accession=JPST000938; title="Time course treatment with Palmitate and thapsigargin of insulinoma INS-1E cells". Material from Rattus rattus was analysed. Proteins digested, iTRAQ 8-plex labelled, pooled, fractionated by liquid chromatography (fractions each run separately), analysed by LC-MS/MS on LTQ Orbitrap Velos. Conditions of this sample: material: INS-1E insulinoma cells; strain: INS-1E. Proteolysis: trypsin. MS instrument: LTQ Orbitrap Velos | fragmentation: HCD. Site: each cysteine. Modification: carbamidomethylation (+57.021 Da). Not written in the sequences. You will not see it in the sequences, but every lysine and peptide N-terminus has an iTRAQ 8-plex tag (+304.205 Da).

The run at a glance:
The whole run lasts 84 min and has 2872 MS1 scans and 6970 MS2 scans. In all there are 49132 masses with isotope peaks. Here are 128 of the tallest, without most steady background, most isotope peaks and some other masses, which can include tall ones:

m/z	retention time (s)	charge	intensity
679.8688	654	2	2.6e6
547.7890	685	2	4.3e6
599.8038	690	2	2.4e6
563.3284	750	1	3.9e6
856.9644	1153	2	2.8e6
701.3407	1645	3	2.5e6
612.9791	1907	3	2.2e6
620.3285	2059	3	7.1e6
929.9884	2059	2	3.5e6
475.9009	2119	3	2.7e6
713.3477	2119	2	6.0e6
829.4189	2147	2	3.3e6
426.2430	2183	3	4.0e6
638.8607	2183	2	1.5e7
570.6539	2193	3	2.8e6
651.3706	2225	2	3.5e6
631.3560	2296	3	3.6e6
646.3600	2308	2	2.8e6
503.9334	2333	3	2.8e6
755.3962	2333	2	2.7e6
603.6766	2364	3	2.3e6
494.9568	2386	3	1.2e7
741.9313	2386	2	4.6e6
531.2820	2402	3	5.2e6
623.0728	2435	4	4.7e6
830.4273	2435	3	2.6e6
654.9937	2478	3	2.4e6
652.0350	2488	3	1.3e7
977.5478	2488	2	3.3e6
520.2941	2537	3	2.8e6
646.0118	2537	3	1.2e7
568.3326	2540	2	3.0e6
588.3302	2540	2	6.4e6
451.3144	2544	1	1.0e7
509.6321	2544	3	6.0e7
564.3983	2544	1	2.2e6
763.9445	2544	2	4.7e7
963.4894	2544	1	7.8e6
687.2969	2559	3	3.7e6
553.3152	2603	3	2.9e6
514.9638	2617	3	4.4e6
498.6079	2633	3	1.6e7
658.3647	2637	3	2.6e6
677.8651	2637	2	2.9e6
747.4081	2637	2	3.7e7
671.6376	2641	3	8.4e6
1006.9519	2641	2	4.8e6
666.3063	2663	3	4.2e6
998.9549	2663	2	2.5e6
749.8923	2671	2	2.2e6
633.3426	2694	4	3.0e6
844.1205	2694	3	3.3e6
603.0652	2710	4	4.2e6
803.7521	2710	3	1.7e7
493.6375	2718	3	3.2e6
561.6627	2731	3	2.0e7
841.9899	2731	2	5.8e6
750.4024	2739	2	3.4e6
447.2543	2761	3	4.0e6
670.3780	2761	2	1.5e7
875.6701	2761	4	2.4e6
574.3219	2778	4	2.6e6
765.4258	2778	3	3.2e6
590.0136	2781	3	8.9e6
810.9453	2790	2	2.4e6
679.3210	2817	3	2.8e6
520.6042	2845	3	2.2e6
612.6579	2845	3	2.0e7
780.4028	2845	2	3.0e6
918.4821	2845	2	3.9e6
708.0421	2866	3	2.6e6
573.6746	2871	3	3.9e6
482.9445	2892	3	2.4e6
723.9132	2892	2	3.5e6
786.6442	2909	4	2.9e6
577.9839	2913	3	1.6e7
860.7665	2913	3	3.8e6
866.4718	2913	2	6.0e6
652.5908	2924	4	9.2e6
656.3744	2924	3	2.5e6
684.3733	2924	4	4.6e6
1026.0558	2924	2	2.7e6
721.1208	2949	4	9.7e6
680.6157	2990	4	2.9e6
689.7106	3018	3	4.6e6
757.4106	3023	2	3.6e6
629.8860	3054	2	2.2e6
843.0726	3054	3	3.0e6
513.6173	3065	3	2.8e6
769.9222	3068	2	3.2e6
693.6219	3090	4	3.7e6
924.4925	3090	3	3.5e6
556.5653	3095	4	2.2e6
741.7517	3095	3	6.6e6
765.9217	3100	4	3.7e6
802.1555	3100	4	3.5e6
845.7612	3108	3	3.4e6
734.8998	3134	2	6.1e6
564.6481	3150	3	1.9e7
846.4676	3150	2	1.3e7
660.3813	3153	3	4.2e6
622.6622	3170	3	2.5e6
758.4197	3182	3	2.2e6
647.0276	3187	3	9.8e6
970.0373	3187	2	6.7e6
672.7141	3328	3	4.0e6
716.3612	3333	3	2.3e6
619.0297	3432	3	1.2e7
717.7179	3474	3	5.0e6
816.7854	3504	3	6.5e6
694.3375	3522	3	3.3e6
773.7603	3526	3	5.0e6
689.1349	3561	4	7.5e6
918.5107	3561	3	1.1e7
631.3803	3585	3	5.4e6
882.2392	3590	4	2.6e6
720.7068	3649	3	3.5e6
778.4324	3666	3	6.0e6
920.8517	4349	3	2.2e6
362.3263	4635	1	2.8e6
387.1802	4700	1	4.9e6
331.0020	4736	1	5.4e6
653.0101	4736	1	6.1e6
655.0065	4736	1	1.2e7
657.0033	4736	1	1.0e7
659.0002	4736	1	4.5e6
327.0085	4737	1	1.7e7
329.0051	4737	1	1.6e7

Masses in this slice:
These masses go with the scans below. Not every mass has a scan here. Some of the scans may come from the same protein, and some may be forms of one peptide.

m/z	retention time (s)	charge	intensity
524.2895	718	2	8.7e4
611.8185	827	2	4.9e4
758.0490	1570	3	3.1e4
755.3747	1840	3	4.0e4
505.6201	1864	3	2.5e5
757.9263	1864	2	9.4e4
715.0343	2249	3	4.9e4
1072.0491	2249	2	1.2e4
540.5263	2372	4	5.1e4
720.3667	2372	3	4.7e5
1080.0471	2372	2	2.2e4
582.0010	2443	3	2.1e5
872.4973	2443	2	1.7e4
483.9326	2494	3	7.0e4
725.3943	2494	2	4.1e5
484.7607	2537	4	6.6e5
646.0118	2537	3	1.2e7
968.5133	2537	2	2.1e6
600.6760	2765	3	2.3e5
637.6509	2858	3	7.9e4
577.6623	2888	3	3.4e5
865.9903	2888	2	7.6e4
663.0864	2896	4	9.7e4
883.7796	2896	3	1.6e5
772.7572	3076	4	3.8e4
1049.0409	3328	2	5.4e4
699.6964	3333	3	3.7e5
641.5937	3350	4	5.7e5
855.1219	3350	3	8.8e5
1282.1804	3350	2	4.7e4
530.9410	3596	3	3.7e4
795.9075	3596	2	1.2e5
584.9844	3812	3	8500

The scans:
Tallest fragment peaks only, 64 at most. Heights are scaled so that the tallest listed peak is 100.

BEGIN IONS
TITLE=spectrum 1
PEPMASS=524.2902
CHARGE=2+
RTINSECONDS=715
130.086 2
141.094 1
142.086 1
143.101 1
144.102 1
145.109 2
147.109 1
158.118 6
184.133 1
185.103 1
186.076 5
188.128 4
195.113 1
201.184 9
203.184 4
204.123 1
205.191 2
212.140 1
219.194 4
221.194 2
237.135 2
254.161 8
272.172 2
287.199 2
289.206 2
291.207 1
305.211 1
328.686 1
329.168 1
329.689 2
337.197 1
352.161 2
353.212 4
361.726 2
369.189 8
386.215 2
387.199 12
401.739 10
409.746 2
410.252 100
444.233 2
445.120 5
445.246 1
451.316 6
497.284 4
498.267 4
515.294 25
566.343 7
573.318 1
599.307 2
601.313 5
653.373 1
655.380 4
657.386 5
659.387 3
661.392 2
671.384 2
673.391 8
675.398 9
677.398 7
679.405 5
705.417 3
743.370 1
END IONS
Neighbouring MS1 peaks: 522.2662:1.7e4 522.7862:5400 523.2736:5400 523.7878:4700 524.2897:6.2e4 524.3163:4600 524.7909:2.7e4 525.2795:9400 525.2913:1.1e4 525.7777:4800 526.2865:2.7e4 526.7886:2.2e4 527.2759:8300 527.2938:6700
Fragment matches: nothing assigned
Top candidate: not identified

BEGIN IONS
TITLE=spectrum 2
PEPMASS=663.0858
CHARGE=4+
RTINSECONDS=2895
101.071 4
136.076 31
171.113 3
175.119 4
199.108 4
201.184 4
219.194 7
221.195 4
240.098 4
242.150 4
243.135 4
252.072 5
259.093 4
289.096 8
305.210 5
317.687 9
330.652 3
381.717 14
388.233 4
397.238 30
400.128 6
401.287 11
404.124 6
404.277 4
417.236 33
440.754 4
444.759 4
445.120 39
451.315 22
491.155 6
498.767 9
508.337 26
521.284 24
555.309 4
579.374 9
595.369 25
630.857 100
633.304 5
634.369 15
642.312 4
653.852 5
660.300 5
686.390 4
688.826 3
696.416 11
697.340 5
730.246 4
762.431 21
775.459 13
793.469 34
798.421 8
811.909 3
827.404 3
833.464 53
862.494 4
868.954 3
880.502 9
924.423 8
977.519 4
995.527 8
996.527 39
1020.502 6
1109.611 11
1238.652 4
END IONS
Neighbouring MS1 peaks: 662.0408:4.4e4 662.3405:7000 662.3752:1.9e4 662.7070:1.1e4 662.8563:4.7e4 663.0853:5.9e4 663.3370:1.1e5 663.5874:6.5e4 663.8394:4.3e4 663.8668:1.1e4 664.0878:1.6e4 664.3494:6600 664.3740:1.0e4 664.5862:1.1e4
Fragment matches: 451.315 y1+ +K, 508.337 y2+ +G, 595.369 y3+ +S, 696.416 y4+ +T, 793.469 y5+ +P, 397.238 y5++, 880.502 y6+ +S, 440.754 y6++, 995.527 y7+ +D, 642.312 y9++ +CQ, 827.404 y12++ +IEQ, 521.284 b2+ +SE, 634.369 b3+ +L, 762.431 b4+ +Q, 833.464 b5+ +A, 996.527 b6+ +Y, 1109.611 b7+ +I, 1238.652 b8+ +E, 775.459 y5-H2O+, 388.233 y5-H2O++, 862.494 y6-H2O+, 977.519 y7-H2O+, 633.304 y9-H2O++, 697.340 y10-H2O++, 171.113 int(PT-CO), 199.108 int(PT), 242.150 int(LQ), 243.135 int(EL), 289.096 int(QC), 404.124 int(CQD), 491.155 int(CQDS), 101.071 imm. Q, 136.076 imm. Y, 305.210 whole tag
Top candidate: SELQAYIEQCQDSPTSGK
Assignment confidence: confident
Other contenders: nothing close
Protein: Mucolipin TRP cation channel 1 (Mcoln1, D3ZRF9, Rattus norvegicus)

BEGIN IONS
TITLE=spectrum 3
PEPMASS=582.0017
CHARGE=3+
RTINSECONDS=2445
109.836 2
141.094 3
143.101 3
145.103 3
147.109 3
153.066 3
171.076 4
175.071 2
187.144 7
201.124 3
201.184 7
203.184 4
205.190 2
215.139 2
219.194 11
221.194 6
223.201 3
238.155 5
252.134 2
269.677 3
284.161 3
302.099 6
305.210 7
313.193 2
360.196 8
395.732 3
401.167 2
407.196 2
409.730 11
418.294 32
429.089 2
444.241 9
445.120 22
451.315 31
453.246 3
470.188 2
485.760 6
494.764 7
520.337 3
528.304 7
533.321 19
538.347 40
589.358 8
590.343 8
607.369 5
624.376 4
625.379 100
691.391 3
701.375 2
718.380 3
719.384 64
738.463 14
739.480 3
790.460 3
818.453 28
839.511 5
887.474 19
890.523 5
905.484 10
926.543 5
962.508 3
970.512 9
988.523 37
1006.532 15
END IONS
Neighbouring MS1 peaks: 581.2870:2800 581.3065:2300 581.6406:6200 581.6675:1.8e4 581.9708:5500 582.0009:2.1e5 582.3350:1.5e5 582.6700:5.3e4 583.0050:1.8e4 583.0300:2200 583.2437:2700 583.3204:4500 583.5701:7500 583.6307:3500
Fragment matches: 451.315 y1+ +K, 538.347 y2+ +S, 269.677 y2++, 625.379 y3+ +S, 313.193 y3++, 738.463 y4+ +I, 839.511 y5+ +T, 926.543 y6+ +S, 418.294 b1+ +I, 533.321 b2+ +N[Deamidated], 590.343 b3+ +G, 719.384 b4+ +E, 818.453 b5+ +V, 905.484 b6+ +S, 1006.532 b7+ +T, 520.337 y2-H2O+, 607.369 y3-H2O+, 701.375 b4-H2O+, 887.474 b6-H2O+, 988.523 b7-H2O+, 691.391 a4+, 790.460 a5+, 175.071 int(SS), 187.144 int(TI-CO), 201.124 int(IS), 215.139 int(TI), 302.099 int(N[Deamidated]GE), 401.167 int(N[Deamidated]GEV), 305.210 whole tag
Top candidate: IN[Deamidated]GEVSTISSK
Assignment confidence: confident
Other contenders: nothing close
Protein: CD2-associated protein (Cd2ap, F1LRS8, Rattus norvegicus)

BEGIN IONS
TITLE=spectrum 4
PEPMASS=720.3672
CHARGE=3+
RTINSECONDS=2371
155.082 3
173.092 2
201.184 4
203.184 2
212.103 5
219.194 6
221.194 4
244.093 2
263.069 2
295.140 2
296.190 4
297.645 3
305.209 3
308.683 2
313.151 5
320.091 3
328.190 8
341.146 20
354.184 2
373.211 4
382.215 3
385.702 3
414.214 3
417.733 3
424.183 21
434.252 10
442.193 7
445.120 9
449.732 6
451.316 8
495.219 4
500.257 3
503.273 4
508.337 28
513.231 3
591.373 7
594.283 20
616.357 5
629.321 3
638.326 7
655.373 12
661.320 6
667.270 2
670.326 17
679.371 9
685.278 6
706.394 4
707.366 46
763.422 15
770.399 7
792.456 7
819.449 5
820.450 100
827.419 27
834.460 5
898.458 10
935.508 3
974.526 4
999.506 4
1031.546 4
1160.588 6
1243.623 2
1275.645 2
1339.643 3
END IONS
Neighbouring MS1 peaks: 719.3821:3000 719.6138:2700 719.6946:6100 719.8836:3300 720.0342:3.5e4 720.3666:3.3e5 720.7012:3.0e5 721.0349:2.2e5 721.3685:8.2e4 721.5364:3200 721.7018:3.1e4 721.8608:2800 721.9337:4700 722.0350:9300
Fragment matches: 451.316 y1+ +K, 508.337 y2+ +G, 655.373 y3+ +M[Oxidation], 328.190 y3++, 770.399 y4+ +D, 385.702 y4++, 827.419 y5+ +G, 414.214 y5++, 898.458 y6+ +A, 449.732 y6++, 999.506 y7+ +T, 500.257 y7++, 1339.643 y11+, 670.326 y11++, 434.252 b1+ +E, 594.283 b2+ +C, 707.366 b3+ +I, 820.450 b4+ +L, 974.526 b6+ +PG, 1031.546 b7+ +G, 1160.588 b8+ +E, 591.373 y3-CH4SO+, 296.190 y3-CH4SO++, 706.394 y4-CH4SO+, 763.422 y5-CH4SO+, 382.215 y5-CH4SO++, 834.460 y6-CH4SO+, 417.733 y6-CH4SO++, 935.508 y7-CH4SO+, 1275.645 y11-CH4SO+, 638.326 y11-CH4SO++, 661.320 y11-H2O++, 1243.623 b9-H2O+, 679.371 a3+, 792.456 a4+, 155.082 int(PG), 173.092 int(TA), 212.103 int(PGG), 244.093 int(GGE), 263.069 int(DM[Oxidation]), 320.091 int(GDM[Oxidation]), 341.146 int(PGGE), 442.193 int(PGGET), 513.231 int(PGGETA), 305.209 whole tag
Top candidate: ECILPGGETAGDM[Oxidation]GK
Assignment confidence: confident
Other contenders: nothing close
Protein: DNA mismatch repair protein Msh2 (Msh2, P54275, Rattus norvegicus)

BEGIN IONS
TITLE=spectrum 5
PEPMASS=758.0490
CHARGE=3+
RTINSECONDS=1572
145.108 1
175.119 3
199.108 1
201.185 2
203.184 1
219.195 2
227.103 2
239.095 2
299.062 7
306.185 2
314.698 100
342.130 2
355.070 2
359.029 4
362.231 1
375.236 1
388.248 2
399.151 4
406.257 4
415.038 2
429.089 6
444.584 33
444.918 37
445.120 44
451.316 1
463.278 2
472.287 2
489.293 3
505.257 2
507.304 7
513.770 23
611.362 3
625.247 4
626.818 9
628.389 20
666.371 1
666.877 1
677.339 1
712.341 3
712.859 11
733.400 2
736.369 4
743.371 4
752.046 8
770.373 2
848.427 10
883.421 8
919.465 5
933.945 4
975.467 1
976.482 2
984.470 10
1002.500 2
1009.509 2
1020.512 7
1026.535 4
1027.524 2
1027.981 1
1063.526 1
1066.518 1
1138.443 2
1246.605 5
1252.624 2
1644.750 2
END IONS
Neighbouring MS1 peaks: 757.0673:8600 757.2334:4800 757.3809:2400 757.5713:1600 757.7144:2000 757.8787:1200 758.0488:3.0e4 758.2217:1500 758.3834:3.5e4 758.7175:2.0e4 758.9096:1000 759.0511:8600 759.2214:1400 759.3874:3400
Fragment matches: 175.119 y1+ +R, 375.236 y3+ +VT, 628.389 y5+ +PR, 314.698 y5++, 1026.535 y9+, 513.770 y9++, 1252.624 y11+ +PE, 626.818 y11++, 677.339 y12++ +T, 712.859 y13++ +A, 770.373 y14++ +D, 883.421 y16++ +PE, 933.945 y17++ +T, 406.257 b1+ +T, 507.304 b2+ +T, 733.400 b4+ +PE, 848.427 b5+ +D, 919.465 b6+ +A, 1020.512 b7+ +T, 1246.605 b9+ +PE, 1644.750 b13+, 611.362 y5-NH3+, 306.185 y5-NH3++, 1009.509 y9-NH3+, 505.257 y9-NH3++, 489.293 b2-H2O+, 1002.500 b7-H2O+, 752.046 parent-H2O+++, 199.108 int(TP), 227.103 int(PE), 342.130 int(PED), 399.151 int(PGED), 625.247 int(PEPGED), 1027.524 y9+ M+1
Top candidate: TTPEDATPEPGEDPRVTR
Assignment confidence: confident
Other contenders: nothing close
Protein: Guanine nucleotide-binding protein G(s) subunit alpha isoforms XLas (Gnas, Q63803, Rattus norvegicus)

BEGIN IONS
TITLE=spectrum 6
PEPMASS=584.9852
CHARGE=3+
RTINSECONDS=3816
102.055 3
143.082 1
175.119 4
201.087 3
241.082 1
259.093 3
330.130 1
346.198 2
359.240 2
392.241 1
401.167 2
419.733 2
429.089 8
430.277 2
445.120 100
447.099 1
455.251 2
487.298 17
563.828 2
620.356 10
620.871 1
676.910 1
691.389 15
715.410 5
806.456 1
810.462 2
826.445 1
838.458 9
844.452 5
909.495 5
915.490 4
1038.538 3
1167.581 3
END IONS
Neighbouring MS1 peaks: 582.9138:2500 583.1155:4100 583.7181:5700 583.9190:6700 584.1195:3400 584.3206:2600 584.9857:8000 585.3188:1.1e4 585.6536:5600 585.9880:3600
Fragment matches: 175.119 y1+ +R, 359.240 y3+ +AL, 430.277 y4+ +A, 487.298 y5+ +G, 715.410 y7+ +EV, 844.452 y8+ +E, 915.490 y9+ +A, 392.241 b1+ +S, 620.356 b3+ +LD, 691.389 b4+ +A, 838.458 b5+ +F, 909.495 b6+ +A, 1038.538 b7+ +E, 1167.581 b8+ +E, 826.445 y8-H2O+, 810.462 a5+, 330.130 int(AEE), 102.055 imm. E
Top candidate: SLDAFAEEVGAALR
Assignment confidence: confident
Other contenders: nothing close
Protein: 18S rRNA aminocarboxypropyltransferase (Tsr3, D4A6X9, Rattus norvegicus)

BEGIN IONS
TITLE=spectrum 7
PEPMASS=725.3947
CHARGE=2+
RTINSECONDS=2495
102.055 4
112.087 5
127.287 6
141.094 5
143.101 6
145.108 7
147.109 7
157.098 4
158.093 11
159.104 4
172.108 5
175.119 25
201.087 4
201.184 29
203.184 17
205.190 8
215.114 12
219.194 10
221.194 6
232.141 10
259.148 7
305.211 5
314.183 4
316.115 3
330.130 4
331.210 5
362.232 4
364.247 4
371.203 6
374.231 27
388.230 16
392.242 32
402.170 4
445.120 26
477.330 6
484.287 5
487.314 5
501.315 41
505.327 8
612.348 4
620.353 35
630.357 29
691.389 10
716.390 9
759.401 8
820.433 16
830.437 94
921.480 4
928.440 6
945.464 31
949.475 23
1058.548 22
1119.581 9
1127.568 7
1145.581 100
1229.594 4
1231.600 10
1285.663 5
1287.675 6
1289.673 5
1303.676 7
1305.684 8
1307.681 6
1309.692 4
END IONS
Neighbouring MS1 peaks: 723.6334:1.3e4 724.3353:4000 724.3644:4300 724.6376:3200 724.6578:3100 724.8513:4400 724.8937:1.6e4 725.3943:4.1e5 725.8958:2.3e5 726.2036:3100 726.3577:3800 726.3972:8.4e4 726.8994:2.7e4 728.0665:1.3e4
Fragment matches: 175.119 y1+ +R, 232.141 y2+ +G, 331.210 y3+ +V, 388.230 y4+ +G, 501.315 y5+ +L, 630.357 y6+ +E, 759.401 y7+ +E, 830.437 y8+ +A, 945.464 y9+ +D, 1058.548 y10+ +I, 392.242 b1+ +S, 505.327 b2+ +I, 620.353 b3+ +D, 691.389 b4+ +A, 820.433 b5+ +E, 949.475 b6+ +E, 1119.581 b8+ +LG, 158.093 y1-NH3+, 215.114 y2-NH3+, 314.183 y3-NH3+, 371.203 y4-NH3+, 484.287 y5-NH3+, 612.348 y6-H2O+, 928.440 y9-NH3+, 487.314 b2-H2O+, 364.247 a1+, 477.330 a2+, 921.480 a6+, 716.390 parent-H2O++, 157.098 int(GV), 201.087 int(AE), 316.115 int(DAE), 330.130 int(AEE), 102.055 imm. E, 112.087 imm. R-NH3, 305.211 whole tag
Top candidate: SIDAEELGVGR
Assignment confidence: confident
Other contenders: nothing close
Protein: Small G protein signaling modulator 2 (Sgsm2, A0A0U1RS33, Rattus norvegicus)

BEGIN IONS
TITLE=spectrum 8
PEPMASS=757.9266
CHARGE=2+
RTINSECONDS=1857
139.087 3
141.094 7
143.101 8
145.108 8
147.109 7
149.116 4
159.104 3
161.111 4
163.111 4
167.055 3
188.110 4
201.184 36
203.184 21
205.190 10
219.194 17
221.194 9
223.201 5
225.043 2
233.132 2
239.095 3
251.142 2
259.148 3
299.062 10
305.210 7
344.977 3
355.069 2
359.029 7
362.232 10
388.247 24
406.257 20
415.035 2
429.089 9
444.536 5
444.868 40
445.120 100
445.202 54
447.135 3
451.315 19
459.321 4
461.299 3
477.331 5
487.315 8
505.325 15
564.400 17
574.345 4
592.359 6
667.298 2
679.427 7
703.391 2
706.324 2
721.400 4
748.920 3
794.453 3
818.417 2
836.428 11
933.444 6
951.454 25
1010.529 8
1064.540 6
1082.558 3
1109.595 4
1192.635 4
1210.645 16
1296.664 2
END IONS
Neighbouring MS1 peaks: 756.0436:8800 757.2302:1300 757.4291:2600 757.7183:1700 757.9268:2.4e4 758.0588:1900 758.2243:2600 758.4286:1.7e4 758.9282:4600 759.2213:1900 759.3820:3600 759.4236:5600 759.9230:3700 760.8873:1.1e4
Fragment matches: 451.315 y1+ +K, 564.400 y2+ +L, 679.427 y3+ +D, 794.453 y4+ +D, 1010.529 y6+ +SE, 1109.595 y7+ +V, 406.257 b1+ +T, 505.325 b2+ +V, 592.359 b3+ +S, 721.400 b4+ +E, 836.428 b5+ +D, 951.454 b6+ +D, 1064.540 b7+ +L, 487.315 b2-H2O+, 574.345 b3-H2O+, 703.391 b4-H2O+, 818.417 b5-H2O+, 933.444 b6-H2O+, 477.331 a2+, 748.920 parent-H2O++, 447.135 int(SEDD), 305.210 whole tag
Top candidate: TVSEDDLK
Assignment confidence: confident
Other contenders: nothing close
Protein: Myosin light chain kinase, smooth muscle (Mylk, D3ZFU9, Rattus norvegicus)

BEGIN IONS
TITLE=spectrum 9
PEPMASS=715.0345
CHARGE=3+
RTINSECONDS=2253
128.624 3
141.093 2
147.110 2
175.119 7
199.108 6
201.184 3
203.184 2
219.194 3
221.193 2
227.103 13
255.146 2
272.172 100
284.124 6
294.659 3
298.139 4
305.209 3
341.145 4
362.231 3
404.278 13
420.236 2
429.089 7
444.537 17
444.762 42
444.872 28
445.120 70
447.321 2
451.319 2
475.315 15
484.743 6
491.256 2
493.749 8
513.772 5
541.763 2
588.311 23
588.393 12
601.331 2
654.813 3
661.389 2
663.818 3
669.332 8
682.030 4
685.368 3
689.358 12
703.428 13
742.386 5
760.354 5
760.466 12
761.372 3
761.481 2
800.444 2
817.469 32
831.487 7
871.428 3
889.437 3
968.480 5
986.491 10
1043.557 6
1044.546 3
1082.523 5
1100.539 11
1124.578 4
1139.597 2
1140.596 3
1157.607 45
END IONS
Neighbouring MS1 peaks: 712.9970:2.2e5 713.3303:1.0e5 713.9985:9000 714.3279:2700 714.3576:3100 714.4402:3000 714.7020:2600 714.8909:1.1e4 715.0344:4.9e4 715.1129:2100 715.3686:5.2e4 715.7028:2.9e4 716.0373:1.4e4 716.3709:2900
Fragment matches: 175.119 y1+ +R, 491.256 y5+, 588.311 y6+ +P, 294.659 y6++, 689.358 y7+ +T, 889.437 y9+ +EA, 986.491 y10+ +P, 493.749 y10++, 1100.539 y12+ +GG, 663.818 y14++ +PE, 404.278 b1+ +V, 475.315 b2+ +A, 588.393 b3+ +L, 703.428 b4+ +D, 817.469 b5+ +N, 1043.557 b7+ +PE, 1157.607 b9+ +GG, 742.386 y8-H2O+, 871.428 y9-H2O+, 968.480 y10-H2O+, 484.743 y10-H2O++, 1082.523 y12-H2O+, 541.763 y12-H2O++, 654.813 y14-H2O++, 800.444 b5-NH3+, 1139.597 b9-H2O+, 1140.596 b9-NH3+, 447.321 a2+, 284.124 int(PEG), 298.139 int(PEA), 341.145 int(NPE), 305.209 whole tag, 1044.546 b7+ M+1
Top candidate: VALDNPEGGPEATPSAGTR
Assignment confidence: confident
Other contenders: nothing close
Protein: R3H domain containing 4 (R3hdm4, A0A8J8XLF6, Rattus norvegicus)

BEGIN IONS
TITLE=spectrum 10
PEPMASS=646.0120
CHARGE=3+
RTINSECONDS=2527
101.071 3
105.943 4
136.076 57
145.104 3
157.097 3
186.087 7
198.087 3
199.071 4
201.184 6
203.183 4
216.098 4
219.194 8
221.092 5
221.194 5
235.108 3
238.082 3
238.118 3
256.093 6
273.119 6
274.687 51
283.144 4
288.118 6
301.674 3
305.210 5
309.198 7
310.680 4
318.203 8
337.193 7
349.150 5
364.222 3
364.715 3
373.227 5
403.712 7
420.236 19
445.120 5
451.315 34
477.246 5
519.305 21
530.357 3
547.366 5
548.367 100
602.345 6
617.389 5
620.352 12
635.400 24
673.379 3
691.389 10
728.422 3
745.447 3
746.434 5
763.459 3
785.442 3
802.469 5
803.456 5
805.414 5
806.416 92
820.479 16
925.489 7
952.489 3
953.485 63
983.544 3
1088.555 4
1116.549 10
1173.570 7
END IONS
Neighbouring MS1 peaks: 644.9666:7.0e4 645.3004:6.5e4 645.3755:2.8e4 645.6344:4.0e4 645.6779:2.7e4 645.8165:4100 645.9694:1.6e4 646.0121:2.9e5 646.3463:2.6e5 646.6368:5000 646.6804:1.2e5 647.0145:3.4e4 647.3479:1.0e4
Fragment matches: 451.315 y1+ +K, 548.367 y2+ +P, 274.687 y2++, 635.400 y3+ +S, 318.203 y3++, 763.459 y4+ +Q, 820.479 y5+ +G, 983.544 y6+ +Y, 420.236 b1+ +D, 519.305 b2+ +V, 620.352 b3+ +T, 691.389 b4+ +A, 806.416 b5+ +D, 953.485 b6+ +F, 1116.549 b7+ +Y, 1173.570 b8+ +G, 530.357 y2-H2O+, 617.389 y3-H2O+, 309.198 y3-H2O++, 745.447 y4-H2O+, 746.434 y4-NH3+, 373.227 y4-H2O++, 802.469 y5-H2O+, 803.456 y5-NH3+, 602.345 b3-H2O+, 673.379 b4-H2O+, 925.489 a6+, 1088.555 a7+, 186.087 int(GQ), 198.087 int(QS-H2O), 216.098 int(QS), 221.092 int(YG), 273.119 int(GQS), 288.118 int(TAD), 349.150 int(YGQ), 101.071 imm. Q, 136.076 imm. Y, 305.210 whole tag
Top candidate: DVTADFYGQSPK
Assignment confidence: confident
Other contenders: nothing close
Protein: Dipeptidyl peptidase 2 (Dpp7, Q9EPB1, Rattus norvegicus)

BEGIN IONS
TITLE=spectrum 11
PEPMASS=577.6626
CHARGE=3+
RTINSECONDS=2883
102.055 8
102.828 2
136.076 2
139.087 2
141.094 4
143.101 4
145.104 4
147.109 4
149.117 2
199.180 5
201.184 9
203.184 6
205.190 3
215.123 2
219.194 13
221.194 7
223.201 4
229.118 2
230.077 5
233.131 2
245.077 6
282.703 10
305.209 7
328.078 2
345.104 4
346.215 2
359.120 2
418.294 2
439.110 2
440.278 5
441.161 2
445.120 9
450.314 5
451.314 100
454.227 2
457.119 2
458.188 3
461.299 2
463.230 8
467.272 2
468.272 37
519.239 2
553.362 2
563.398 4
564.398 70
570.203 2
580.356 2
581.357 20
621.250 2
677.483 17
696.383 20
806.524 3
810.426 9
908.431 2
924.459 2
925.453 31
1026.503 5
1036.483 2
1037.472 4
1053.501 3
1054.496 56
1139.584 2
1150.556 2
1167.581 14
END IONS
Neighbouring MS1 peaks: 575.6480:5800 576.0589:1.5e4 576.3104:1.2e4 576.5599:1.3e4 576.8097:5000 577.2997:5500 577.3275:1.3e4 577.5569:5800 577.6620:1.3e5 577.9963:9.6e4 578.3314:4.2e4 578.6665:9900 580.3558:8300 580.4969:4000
Fragment matches: 451.314 y1+ +K, 564.398 y2+ +L, 282.703 y2++, 677.483 y3+ +L, 806.524 y4+ +E, 468.272 b1+ +Y, 581.357 b2+ +L, 696.383 b3+ +D, 810.426 b4+ +N, 925.453 b5+ +D, 1054.496 b6+ +E, 1167.581 b7+ +L, 908.431 b5-NH3+, 1036.483 b6-H2O+, 1037.472 b6-NH3+, 1150.556 b7-NH3+, 440.278 a1+, 553.362 a2+, 1026.503 a6+, 1139.584 a7+, 229.118 int(LD), 230.077 int(DN), 245.077 int(DE), 345.104 int(DND), 359.120 int(NDE), 458.188 int(LDND), 102.055 imm. E, 136.076 imm. Y, 305.209 whole tag
Top candidate: YLDNDELLK
Assignment confidence: confident
Other contenders: nothing close
Protein: RING-type E3 ubiquitin transferase (Zfp598, D3ZR64, Rattus norvegicus)

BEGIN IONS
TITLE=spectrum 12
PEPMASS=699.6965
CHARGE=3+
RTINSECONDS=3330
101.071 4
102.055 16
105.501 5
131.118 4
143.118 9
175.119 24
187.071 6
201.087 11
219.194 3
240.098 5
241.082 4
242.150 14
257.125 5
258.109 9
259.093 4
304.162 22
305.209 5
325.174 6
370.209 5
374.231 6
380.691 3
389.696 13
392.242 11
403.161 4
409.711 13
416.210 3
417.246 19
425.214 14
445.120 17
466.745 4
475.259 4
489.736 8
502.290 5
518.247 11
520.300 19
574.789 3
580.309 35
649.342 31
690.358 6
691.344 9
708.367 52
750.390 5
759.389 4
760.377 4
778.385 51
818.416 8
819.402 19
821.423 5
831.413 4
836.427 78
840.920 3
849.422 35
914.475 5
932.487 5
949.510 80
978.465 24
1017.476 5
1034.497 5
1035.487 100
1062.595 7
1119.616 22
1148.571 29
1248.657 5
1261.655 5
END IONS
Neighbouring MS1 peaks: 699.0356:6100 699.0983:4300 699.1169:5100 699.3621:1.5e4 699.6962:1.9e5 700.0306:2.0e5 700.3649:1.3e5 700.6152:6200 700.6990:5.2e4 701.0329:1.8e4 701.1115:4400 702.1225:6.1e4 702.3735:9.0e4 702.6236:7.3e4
Fragment matches: 175.119 y1+ +R, 304.162 y2+ +E, 417.246 y3+ +I, 580.309 y4+ +Y, 708.367 y5+ +Q, 836.427 y6+ +Q, 949.510 y7+ +L, 475.259 y7++, 1062.595 y8+ +I, 1119.616 y9+ +G, 1248.657 y10+ +E, 392.242 b1+ +S, 520.300 b2+ +Q, 649.342 b3+ +E, 778.385 b4+ +E, 849.422 b5+ +A, 978.465 b6+ +E, 1035.487 b7+ +G, 1148.571 b8+ +I, 1261.655 b9+ +L, 690.358 y5-H2O+, 691.344 y5-NH3+, 818.416 y6-H2O+, 819.402 y6-NH3+, 409.711 y6-H2O++, 932.487 y7-NH3+, 466.745 y7-NH3++, 502.290 b2-H2O+, 760.377 b4-H2O+, 831.413 b5-H2O+, 1017.476 b7-H2O+, 750.390 a4+, 821.423 a5+, 187.071 int(EG), 201.087 int(EA), 240.098 int(QE-H2O), 241.082 int(EE-H2O), 242.150 int(LQ), 257.125 int(QQ), 258.109 int(QE), 259.093 int(EE), 370.209 int(LQQ), 101.071 imm. Q, 102.055 imm. E, 305.209 whole tag
Top candidate: SQEEAEGILQQYIER
Assignment confidence: confident
Other contenders: nothing close
Protein: LIM and calponin homology domains 1 (Limch1, A0A8I5XVC5, Rattus norvegicus)

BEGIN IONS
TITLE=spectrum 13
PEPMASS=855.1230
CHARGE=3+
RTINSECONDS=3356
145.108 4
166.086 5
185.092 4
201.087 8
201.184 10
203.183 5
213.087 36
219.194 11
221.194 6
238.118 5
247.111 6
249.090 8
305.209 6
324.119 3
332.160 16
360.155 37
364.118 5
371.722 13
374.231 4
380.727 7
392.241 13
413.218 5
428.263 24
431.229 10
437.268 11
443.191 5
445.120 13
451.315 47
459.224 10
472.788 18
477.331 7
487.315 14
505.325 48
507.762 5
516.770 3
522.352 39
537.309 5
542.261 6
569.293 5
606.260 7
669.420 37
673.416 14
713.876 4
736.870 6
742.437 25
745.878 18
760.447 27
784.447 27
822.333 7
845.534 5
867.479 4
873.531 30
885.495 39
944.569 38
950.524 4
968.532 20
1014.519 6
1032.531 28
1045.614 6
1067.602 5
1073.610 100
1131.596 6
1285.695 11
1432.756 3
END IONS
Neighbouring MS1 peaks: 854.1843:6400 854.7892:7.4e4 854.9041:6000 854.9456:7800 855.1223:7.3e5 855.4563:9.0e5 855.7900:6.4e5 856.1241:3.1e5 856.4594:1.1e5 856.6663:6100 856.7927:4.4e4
Fragment matches: 451.315 y1+ +K, 522.352 y2+ +A, 669.420 y3+ +F, 784.447 y4+ +D, 885.495 y5+ +T, 1032.531 y6+ +M[Oxidation], 516.770 y6++, 1131.596 y7+ +V, 745.878 y10++ +PDF, 392.241 b1+ +S, 505.325 b2+ +L, 673.416 b4+ +PA, 760.447 b5+ +S, 873.531 b6+ +L, 944.569 b7+ +A, 1073.610 b8+ +E, 1285.695 b10+ +PD, 1432.756 b11+ +F, 867.479 y5-H2O+, 968.532 y6-CH4SO+, 1014.519 y6-H2O+, 507.762 y6-H2O++, 1067.602 y7-CH4SO+, 713.876 y10-CH4SO++, 736.870 y10-H2O++, 487.315 b2-H2O+, 742.437 b5-H2O+, 477.331 a2+, 845.534 a6+, 1045.614 a8+, 185.092 int(PD-CO), 201.087 int(AE), 213.087 int(PD), 247.111 int(VM[Oxidation]), 249.090 int(M[Oxidation]T), 360.155 int(PDF), 364.118 int(M[Oxidation]TD), 459.224 int(PDFV), 569.293 int(PASLAE), 606.260 int(PDFVM[Oxidation]), 305.209 whole tag
Top candidate: SLPASLAEPDFVM[Oxidation]TDFAK
Assignment confidence: confident
Other contenders: nothing close
Protein: Ubiquitin-like modifier-activating enzyme 1 (Uba1, Q5U300, Rattus norvegicus)

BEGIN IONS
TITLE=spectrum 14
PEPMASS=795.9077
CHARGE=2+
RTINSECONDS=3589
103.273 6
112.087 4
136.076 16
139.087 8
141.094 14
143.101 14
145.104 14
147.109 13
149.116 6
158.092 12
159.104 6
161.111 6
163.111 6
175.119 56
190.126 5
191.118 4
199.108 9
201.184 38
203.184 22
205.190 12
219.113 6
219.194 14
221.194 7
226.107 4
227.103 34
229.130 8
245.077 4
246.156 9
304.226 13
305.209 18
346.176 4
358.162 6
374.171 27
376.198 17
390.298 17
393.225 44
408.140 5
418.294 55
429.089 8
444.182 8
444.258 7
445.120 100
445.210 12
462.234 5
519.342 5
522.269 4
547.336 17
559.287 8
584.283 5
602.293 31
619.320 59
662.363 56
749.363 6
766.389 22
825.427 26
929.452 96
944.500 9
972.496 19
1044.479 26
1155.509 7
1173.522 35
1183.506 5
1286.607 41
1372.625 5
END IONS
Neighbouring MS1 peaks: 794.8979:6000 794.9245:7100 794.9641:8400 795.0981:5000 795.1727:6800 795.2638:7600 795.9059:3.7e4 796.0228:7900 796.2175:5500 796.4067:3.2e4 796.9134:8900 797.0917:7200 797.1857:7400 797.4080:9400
Fragment matches: 175.119 y1+ +R, 246.156 y2+ +A, 393.225 y3+ +F, 522.269 y4+ +E, 619.320 y5+ +P, 766.389 y6+ +F, 929.452 y7+ +Y, 1044.479 y8+ +D, 1173.522 y9+ +E, 418.294 b1+ +I, 547.336 b2+ +E, 662.363 b3+ +D, 825.427 b4+ +Y, 972.496 b5+ +F, 158.092 y1-NH3+, 229.130 y2-NH3+, 376.198 y3-NH3+, 602.293 y5-NH3+, 749.363 y6-NH3+, 1155.509 y9-H2O+, 390.298 a1+, 519.342 a2+, 944.500 a5+, 191.118 int(FA-CO), 199.108 int(PE-CO), 219.113 int(FA), 227.103 int(PE), 245.077 int(ED), 374.171 int(FPE), 408.140 int(EDY), 445.210 int(PEFA), 112.087 imm. R-NH3, 136.076 imm. Y, 305.209 whole tag
Top candidate: IEDYFPEFAR
Assignment confidence: confident
Other contenders: nothing close
Protein: Guanine nucleotide-binding protein G(s) subunit alpha isoforms XLas (Gnas, Q63803, Rattus norvegicus)

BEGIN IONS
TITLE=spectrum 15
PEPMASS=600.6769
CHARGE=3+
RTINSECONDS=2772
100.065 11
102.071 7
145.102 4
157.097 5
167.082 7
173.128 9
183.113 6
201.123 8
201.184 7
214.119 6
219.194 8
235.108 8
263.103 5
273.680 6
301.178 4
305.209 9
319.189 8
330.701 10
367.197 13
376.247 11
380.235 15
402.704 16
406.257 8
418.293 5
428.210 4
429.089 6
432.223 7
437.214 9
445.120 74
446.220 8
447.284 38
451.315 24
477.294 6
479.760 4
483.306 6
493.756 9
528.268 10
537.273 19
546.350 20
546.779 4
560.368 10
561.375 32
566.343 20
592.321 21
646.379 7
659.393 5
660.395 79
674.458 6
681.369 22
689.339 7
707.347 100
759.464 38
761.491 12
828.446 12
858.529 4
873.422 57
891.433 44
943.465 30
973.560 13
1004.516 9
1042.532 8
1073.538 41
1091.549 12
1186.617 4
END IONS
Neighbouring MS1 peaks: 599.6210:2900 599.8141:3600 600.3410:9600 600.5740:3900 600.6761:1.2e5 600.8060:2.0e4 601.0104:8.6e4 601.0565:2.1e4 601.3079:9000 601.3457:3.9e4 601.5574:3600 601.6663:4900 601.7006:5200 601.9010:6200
Fragment matches: nothing assigned
Top candidate: unidentified

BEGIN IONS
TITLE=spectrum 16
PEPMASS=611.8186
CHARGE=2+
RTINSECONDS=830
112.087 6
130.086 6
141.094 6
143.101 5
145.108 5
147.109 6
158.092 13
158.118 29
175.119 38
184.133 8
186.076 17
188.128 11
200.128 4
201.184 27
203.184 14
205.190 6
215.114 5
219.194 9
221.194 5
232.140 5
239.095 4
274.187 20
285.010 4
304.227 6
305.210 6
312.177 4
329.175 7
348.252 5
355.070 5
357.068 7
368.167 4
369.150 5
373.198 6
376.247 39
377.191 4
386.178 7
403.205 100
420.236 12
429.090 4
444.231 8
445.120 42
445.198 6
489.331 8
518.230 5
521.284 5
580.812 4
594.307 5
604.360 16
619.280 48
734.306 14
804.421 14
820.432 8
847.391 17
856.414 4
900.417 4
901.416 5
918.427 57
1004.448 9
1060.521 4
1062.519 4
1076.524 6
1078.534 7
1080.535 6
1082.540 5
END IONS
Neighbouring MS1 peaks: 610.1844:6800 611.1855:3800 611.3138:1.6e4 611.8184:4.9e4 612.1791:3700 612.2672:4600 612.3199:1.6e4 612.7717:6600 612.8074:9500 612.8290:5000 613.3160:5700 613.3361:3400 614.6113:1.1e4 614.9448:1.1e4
Fragment matches: 175.119 y1+ +R, 232.140 y2+ +G, 403.205 y4+ +GN, 518.230 y5+ +D, 619.280 y6+ +T, 734.306 y7+ +D, 847.391 y8+ +L, 376.247 b1+ +A, 489.331 b2+ +L, 604.360 b3+ +D, 820.432 b5+ +TD, 158.092 y1-NH3+, 215.114 y2-NH3+, 386.178 y4-NH3+, 348.252 a1+, 445.198 int(LDTD), 112.087 imm. R-NH3, 305.210 whole tag
Top candidate: ALDTDGNGR
Assignment confidence: confident
Other contenders: nothing close
Protein: Follistatin-like 4 (Fstl4, A0A8I5ZYD0, Rattus norvegicus)

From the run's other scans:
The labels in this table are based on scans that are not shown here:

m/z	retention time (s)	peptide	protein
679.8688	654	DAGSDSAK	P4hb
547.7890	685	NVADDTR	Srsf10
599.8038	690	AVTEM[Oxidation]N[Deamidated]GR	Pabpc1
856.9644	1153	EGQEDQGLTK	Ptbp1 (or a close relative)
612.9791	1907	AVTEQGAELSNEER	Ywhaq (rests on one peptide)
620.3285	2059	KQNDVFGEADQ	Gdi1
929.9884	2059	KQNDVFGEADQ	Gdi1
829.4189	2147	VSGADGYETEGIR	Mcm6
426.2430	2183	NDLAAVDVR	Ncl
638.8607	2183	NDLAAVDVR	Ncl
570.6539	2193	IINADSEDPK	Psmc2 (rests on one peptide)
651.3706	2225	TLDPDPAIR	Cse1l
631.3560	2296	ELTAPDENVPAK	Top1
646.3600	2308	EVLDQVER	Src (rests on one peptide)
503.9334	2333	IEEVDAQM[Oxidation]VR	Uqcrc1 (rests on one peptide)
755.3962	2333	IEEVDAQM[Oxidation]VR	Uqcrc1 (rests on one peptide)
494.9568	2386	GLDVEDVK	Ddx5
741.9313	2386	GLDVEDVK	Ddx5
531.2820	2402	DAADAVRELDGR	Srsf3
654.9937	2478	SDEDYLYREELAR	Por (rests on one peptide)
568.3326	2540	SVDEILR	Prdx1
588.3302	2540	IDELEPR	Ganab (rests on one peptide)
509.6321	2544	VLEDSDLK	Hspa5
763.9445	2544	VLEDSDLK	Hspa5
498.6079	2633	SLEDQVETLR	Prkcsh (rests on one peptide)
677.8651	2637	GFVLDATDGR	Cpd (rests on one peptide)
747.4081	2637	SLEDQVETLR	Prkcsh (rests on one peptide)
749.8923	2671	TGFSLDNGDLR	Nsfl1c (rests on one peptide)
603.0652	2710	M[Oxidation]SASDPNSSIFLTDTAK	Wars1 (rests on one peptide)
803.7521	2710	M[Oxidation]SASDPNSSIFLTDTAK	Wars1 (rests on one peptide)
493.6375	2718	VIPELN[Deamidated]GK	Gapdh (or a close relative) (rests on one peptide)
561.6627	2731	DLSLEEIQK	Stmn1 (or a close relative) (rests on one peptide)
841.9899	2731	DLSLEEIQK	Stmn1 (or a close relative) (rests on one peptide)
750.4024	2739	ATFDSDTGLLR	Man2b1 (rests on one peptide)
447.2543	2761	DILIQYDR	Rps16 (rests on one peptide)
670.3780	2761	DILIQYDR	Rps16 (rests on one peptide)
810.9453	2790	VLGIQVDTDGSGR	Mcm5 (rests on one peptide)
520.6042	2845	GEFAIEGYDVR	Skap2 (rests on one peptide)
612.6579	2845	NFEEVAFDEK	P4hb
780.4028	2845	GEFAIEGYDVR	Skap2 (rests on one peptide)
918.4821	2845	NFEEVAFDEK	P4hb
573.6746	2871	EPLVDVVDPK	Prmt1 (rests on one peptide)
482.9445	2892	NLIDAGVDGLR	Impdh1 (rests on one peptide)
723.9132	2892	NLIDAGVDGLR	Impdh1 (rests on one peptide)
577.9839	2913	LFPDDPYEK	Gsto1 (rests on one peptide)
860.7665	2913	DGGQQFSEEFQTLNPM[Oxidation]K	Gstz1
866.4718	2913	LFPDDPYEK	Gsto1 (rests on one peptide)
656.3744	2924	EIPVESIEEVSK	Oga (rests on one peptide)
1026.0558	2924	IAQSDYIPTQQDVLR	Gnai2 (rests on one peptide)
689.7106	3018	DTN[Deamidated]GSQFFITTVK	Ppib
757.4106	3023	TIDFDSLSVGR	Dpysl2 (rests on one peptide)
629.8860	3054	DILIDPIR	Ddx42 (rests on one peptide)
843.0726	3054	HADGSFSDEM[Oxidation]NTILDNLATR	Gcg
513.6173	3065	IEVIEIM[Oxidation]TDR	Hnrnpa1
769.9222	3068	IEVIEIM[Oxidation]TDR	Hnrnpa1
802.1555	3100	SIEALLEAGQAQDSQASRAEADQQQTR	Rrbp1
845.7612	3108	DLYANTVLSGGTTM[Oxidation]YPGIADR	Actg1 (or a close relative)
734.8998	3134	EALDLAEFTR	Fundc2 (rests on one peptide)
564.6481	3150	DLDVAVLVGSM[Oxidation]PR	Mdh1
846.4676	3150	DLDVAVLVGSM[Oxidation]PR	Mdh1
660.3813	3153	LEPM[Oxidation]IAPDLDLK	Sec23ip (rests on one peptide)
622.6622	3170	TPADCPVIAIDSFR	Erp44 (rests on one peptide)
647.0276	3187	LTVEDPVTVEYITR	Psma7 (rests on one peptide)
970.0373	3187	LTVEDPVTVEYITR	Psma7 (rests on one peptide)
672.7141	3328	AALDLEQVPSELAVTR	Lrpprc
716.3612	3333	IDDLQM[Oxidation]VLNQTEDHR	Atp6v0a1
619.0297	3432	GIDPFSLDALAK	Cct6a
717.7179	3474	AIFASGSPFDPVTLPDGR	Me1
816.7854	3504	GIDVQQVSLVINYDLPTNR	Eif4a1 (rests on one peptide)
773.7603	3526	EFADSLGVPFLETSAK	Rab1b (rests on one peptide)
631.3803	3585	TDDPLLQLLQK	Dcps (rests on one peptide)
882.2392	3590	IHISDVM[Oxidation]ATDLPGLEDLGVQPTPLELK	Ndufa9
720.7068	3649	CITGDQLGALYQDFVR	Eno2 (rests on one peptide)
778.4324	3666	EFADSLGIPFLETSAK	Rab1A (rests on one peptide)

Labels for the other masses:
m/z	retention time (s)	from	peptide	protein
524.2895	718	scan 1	unlabelled	-
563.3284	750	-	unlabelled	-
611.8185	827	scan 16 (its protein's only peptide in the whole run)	ALDTDGNGR	Fstl4 (rests on one peptide)
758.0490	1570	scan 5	TTPEDATPEPGEDPRVTR	Gnas
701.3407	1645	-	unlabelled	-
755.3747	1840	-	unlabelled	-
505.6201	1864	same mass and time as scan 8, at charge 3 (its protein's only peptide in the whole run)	TVSEDDLK	Mylk (rests on one peptide)
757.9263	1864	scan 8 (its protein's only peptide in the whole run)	TVSEDDLK	Mylk (rests on one peptide)
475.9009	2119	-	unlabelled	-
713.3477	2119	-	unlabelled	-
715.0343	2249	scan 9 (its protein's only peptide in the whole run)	VALDNPEGGPEATPSAGTR	R3hdm4 (rests on one peptide)
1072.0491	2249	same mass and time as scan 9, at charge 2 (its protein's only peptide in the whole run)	VALDNPEGGPEATPSAGTR	R3hdm4 (rests on one peptide)
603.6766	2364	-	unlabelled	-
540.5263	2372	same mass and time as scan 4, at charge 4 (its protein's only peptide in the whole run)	ECILPGGETAGDM[Oxidation]GK	Msh2 (rests on one peptide)
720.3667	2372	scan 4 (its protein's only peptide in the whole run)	ECILPGGETAGDM[Oxidation]GK	Msh2 (rests on one peptide)
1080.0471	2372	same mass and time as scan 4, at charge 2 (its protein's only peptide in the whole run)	ECILPGGETAGDM[Oxidation]GK	Msh2 (rests on one peptide)
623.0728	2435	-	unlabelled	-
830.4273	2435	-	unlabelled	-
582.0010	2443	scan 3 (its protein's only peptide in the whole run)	IN[Deamidated]GEVSTISSK	Cd2ap (rests on one peptide)
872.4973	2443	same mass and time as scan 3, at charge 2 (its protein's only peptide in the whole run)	IN[Deamidated]GEVSTISSK	Cd2ap (rests on one peptide)
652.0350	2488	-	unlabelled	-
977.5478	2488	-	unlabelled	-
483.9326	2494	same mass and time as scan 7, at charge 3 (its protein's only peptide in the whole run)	SIDAEELGVGR	Sgsm2 (rests on one peptide)
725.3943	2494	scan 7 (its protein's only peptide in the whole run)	SIDAEELGVGR	Sgsm2 (rests on one peptide)
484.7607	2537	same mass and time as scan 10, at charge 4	DVTADFYGQSPK	Dpp7
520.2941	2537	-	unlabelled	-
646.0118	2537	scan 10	DVTADFYGQSPK	Dpp7
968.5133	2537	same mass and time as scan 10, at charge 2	DVTADFYGQSPK	Dpp7
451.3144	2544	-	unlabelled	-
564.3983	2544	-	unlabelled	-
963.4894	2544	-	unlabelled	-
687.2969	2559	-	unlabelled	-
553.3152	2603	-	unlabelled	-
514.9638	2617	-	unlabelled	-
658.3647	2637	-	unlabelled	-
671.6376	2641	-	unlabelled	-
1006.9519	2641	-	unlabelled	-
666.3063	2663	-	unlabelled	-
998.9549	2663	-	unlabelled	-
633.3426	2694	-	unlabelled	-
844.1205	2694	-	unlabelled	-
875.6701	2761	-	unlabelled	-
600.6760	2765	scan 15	unlabelled	-
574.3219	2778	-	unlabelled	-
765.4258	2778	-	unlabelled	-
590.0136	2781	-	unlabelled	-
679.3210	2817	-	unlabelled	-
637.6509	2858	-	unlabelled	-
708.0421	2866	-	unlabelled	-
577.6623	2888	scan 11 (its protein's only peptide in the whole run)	YLDNDELLK	Zfp598 (rests on one peptide)
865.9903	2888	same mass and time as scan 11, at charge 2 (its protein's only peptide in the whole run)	YLDNDELLK	Zfp598 (rests on one peptide)
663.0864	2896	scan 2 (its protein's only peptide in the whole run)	SELQAYIEQCQDSPTSGK	Mcoln1 (rests on one peptide)
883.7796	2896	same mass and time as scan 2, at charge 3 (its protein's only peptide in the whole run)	SELQAYIEQCQDSPTSGK	Mcoln1 (rests on one peptide)
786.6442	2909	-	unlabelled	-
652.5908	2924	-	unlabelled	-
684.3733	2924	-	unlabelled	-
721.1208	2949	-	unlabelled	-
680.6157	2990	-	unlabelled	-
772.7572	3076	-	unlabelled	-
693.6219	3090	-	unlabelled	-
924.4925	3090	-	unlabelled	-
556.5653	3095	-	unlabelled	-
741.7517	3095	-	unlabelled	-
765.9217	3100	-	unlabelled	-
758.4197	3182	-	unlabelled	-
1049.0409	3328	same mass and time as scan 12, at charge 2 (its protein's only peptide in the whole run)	SQEEAEGILQQYIER	Limch1 (rests on one peptide)
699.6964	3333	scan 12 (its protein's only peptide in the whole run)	SQEEAEGILQQYIER	Limch1 (rests on one peptide)
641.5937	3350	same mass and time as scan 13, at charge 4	SLPASLAEPDFVM[Oxidation]TDFAK	Uba1
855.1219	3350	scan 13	SLPASLAEPDFVM[Oxidation]TDFAK	Uba1
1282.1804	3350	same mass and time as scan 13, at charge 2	SLPASLAEPDFVM[Oxidation]TDFAK	Uba1
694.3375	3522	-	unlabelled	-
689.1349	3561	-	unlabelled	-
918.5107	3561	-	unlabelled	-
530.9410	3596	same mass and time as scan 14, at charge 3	IEDYFPEFAR	Gnas
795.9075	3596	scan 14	IEDYFPEFAR	Gnas
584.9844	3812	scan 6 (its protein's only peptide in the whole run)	SLDAFAEEVGAALR	Tsr3 (rests on one peptide)
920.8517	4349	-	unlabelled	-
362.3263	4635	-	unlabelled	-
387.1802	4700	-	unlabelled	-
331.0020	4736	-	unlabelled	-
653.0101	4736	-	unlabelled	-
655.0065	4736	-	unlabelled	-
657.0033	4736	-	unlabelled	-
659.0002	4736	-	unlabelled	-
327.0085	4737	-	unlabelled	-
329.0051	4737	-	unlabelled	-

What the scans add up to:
- Scans 5 and 14: 2 peptides of Guanine nucleotide-binding protein G(s) subunit alpha isoforms XLas (Gnas, Q63803, Rattus norvegicus). These scans cover residues 1058-1067 and 1069-1086 of its 1144 residues.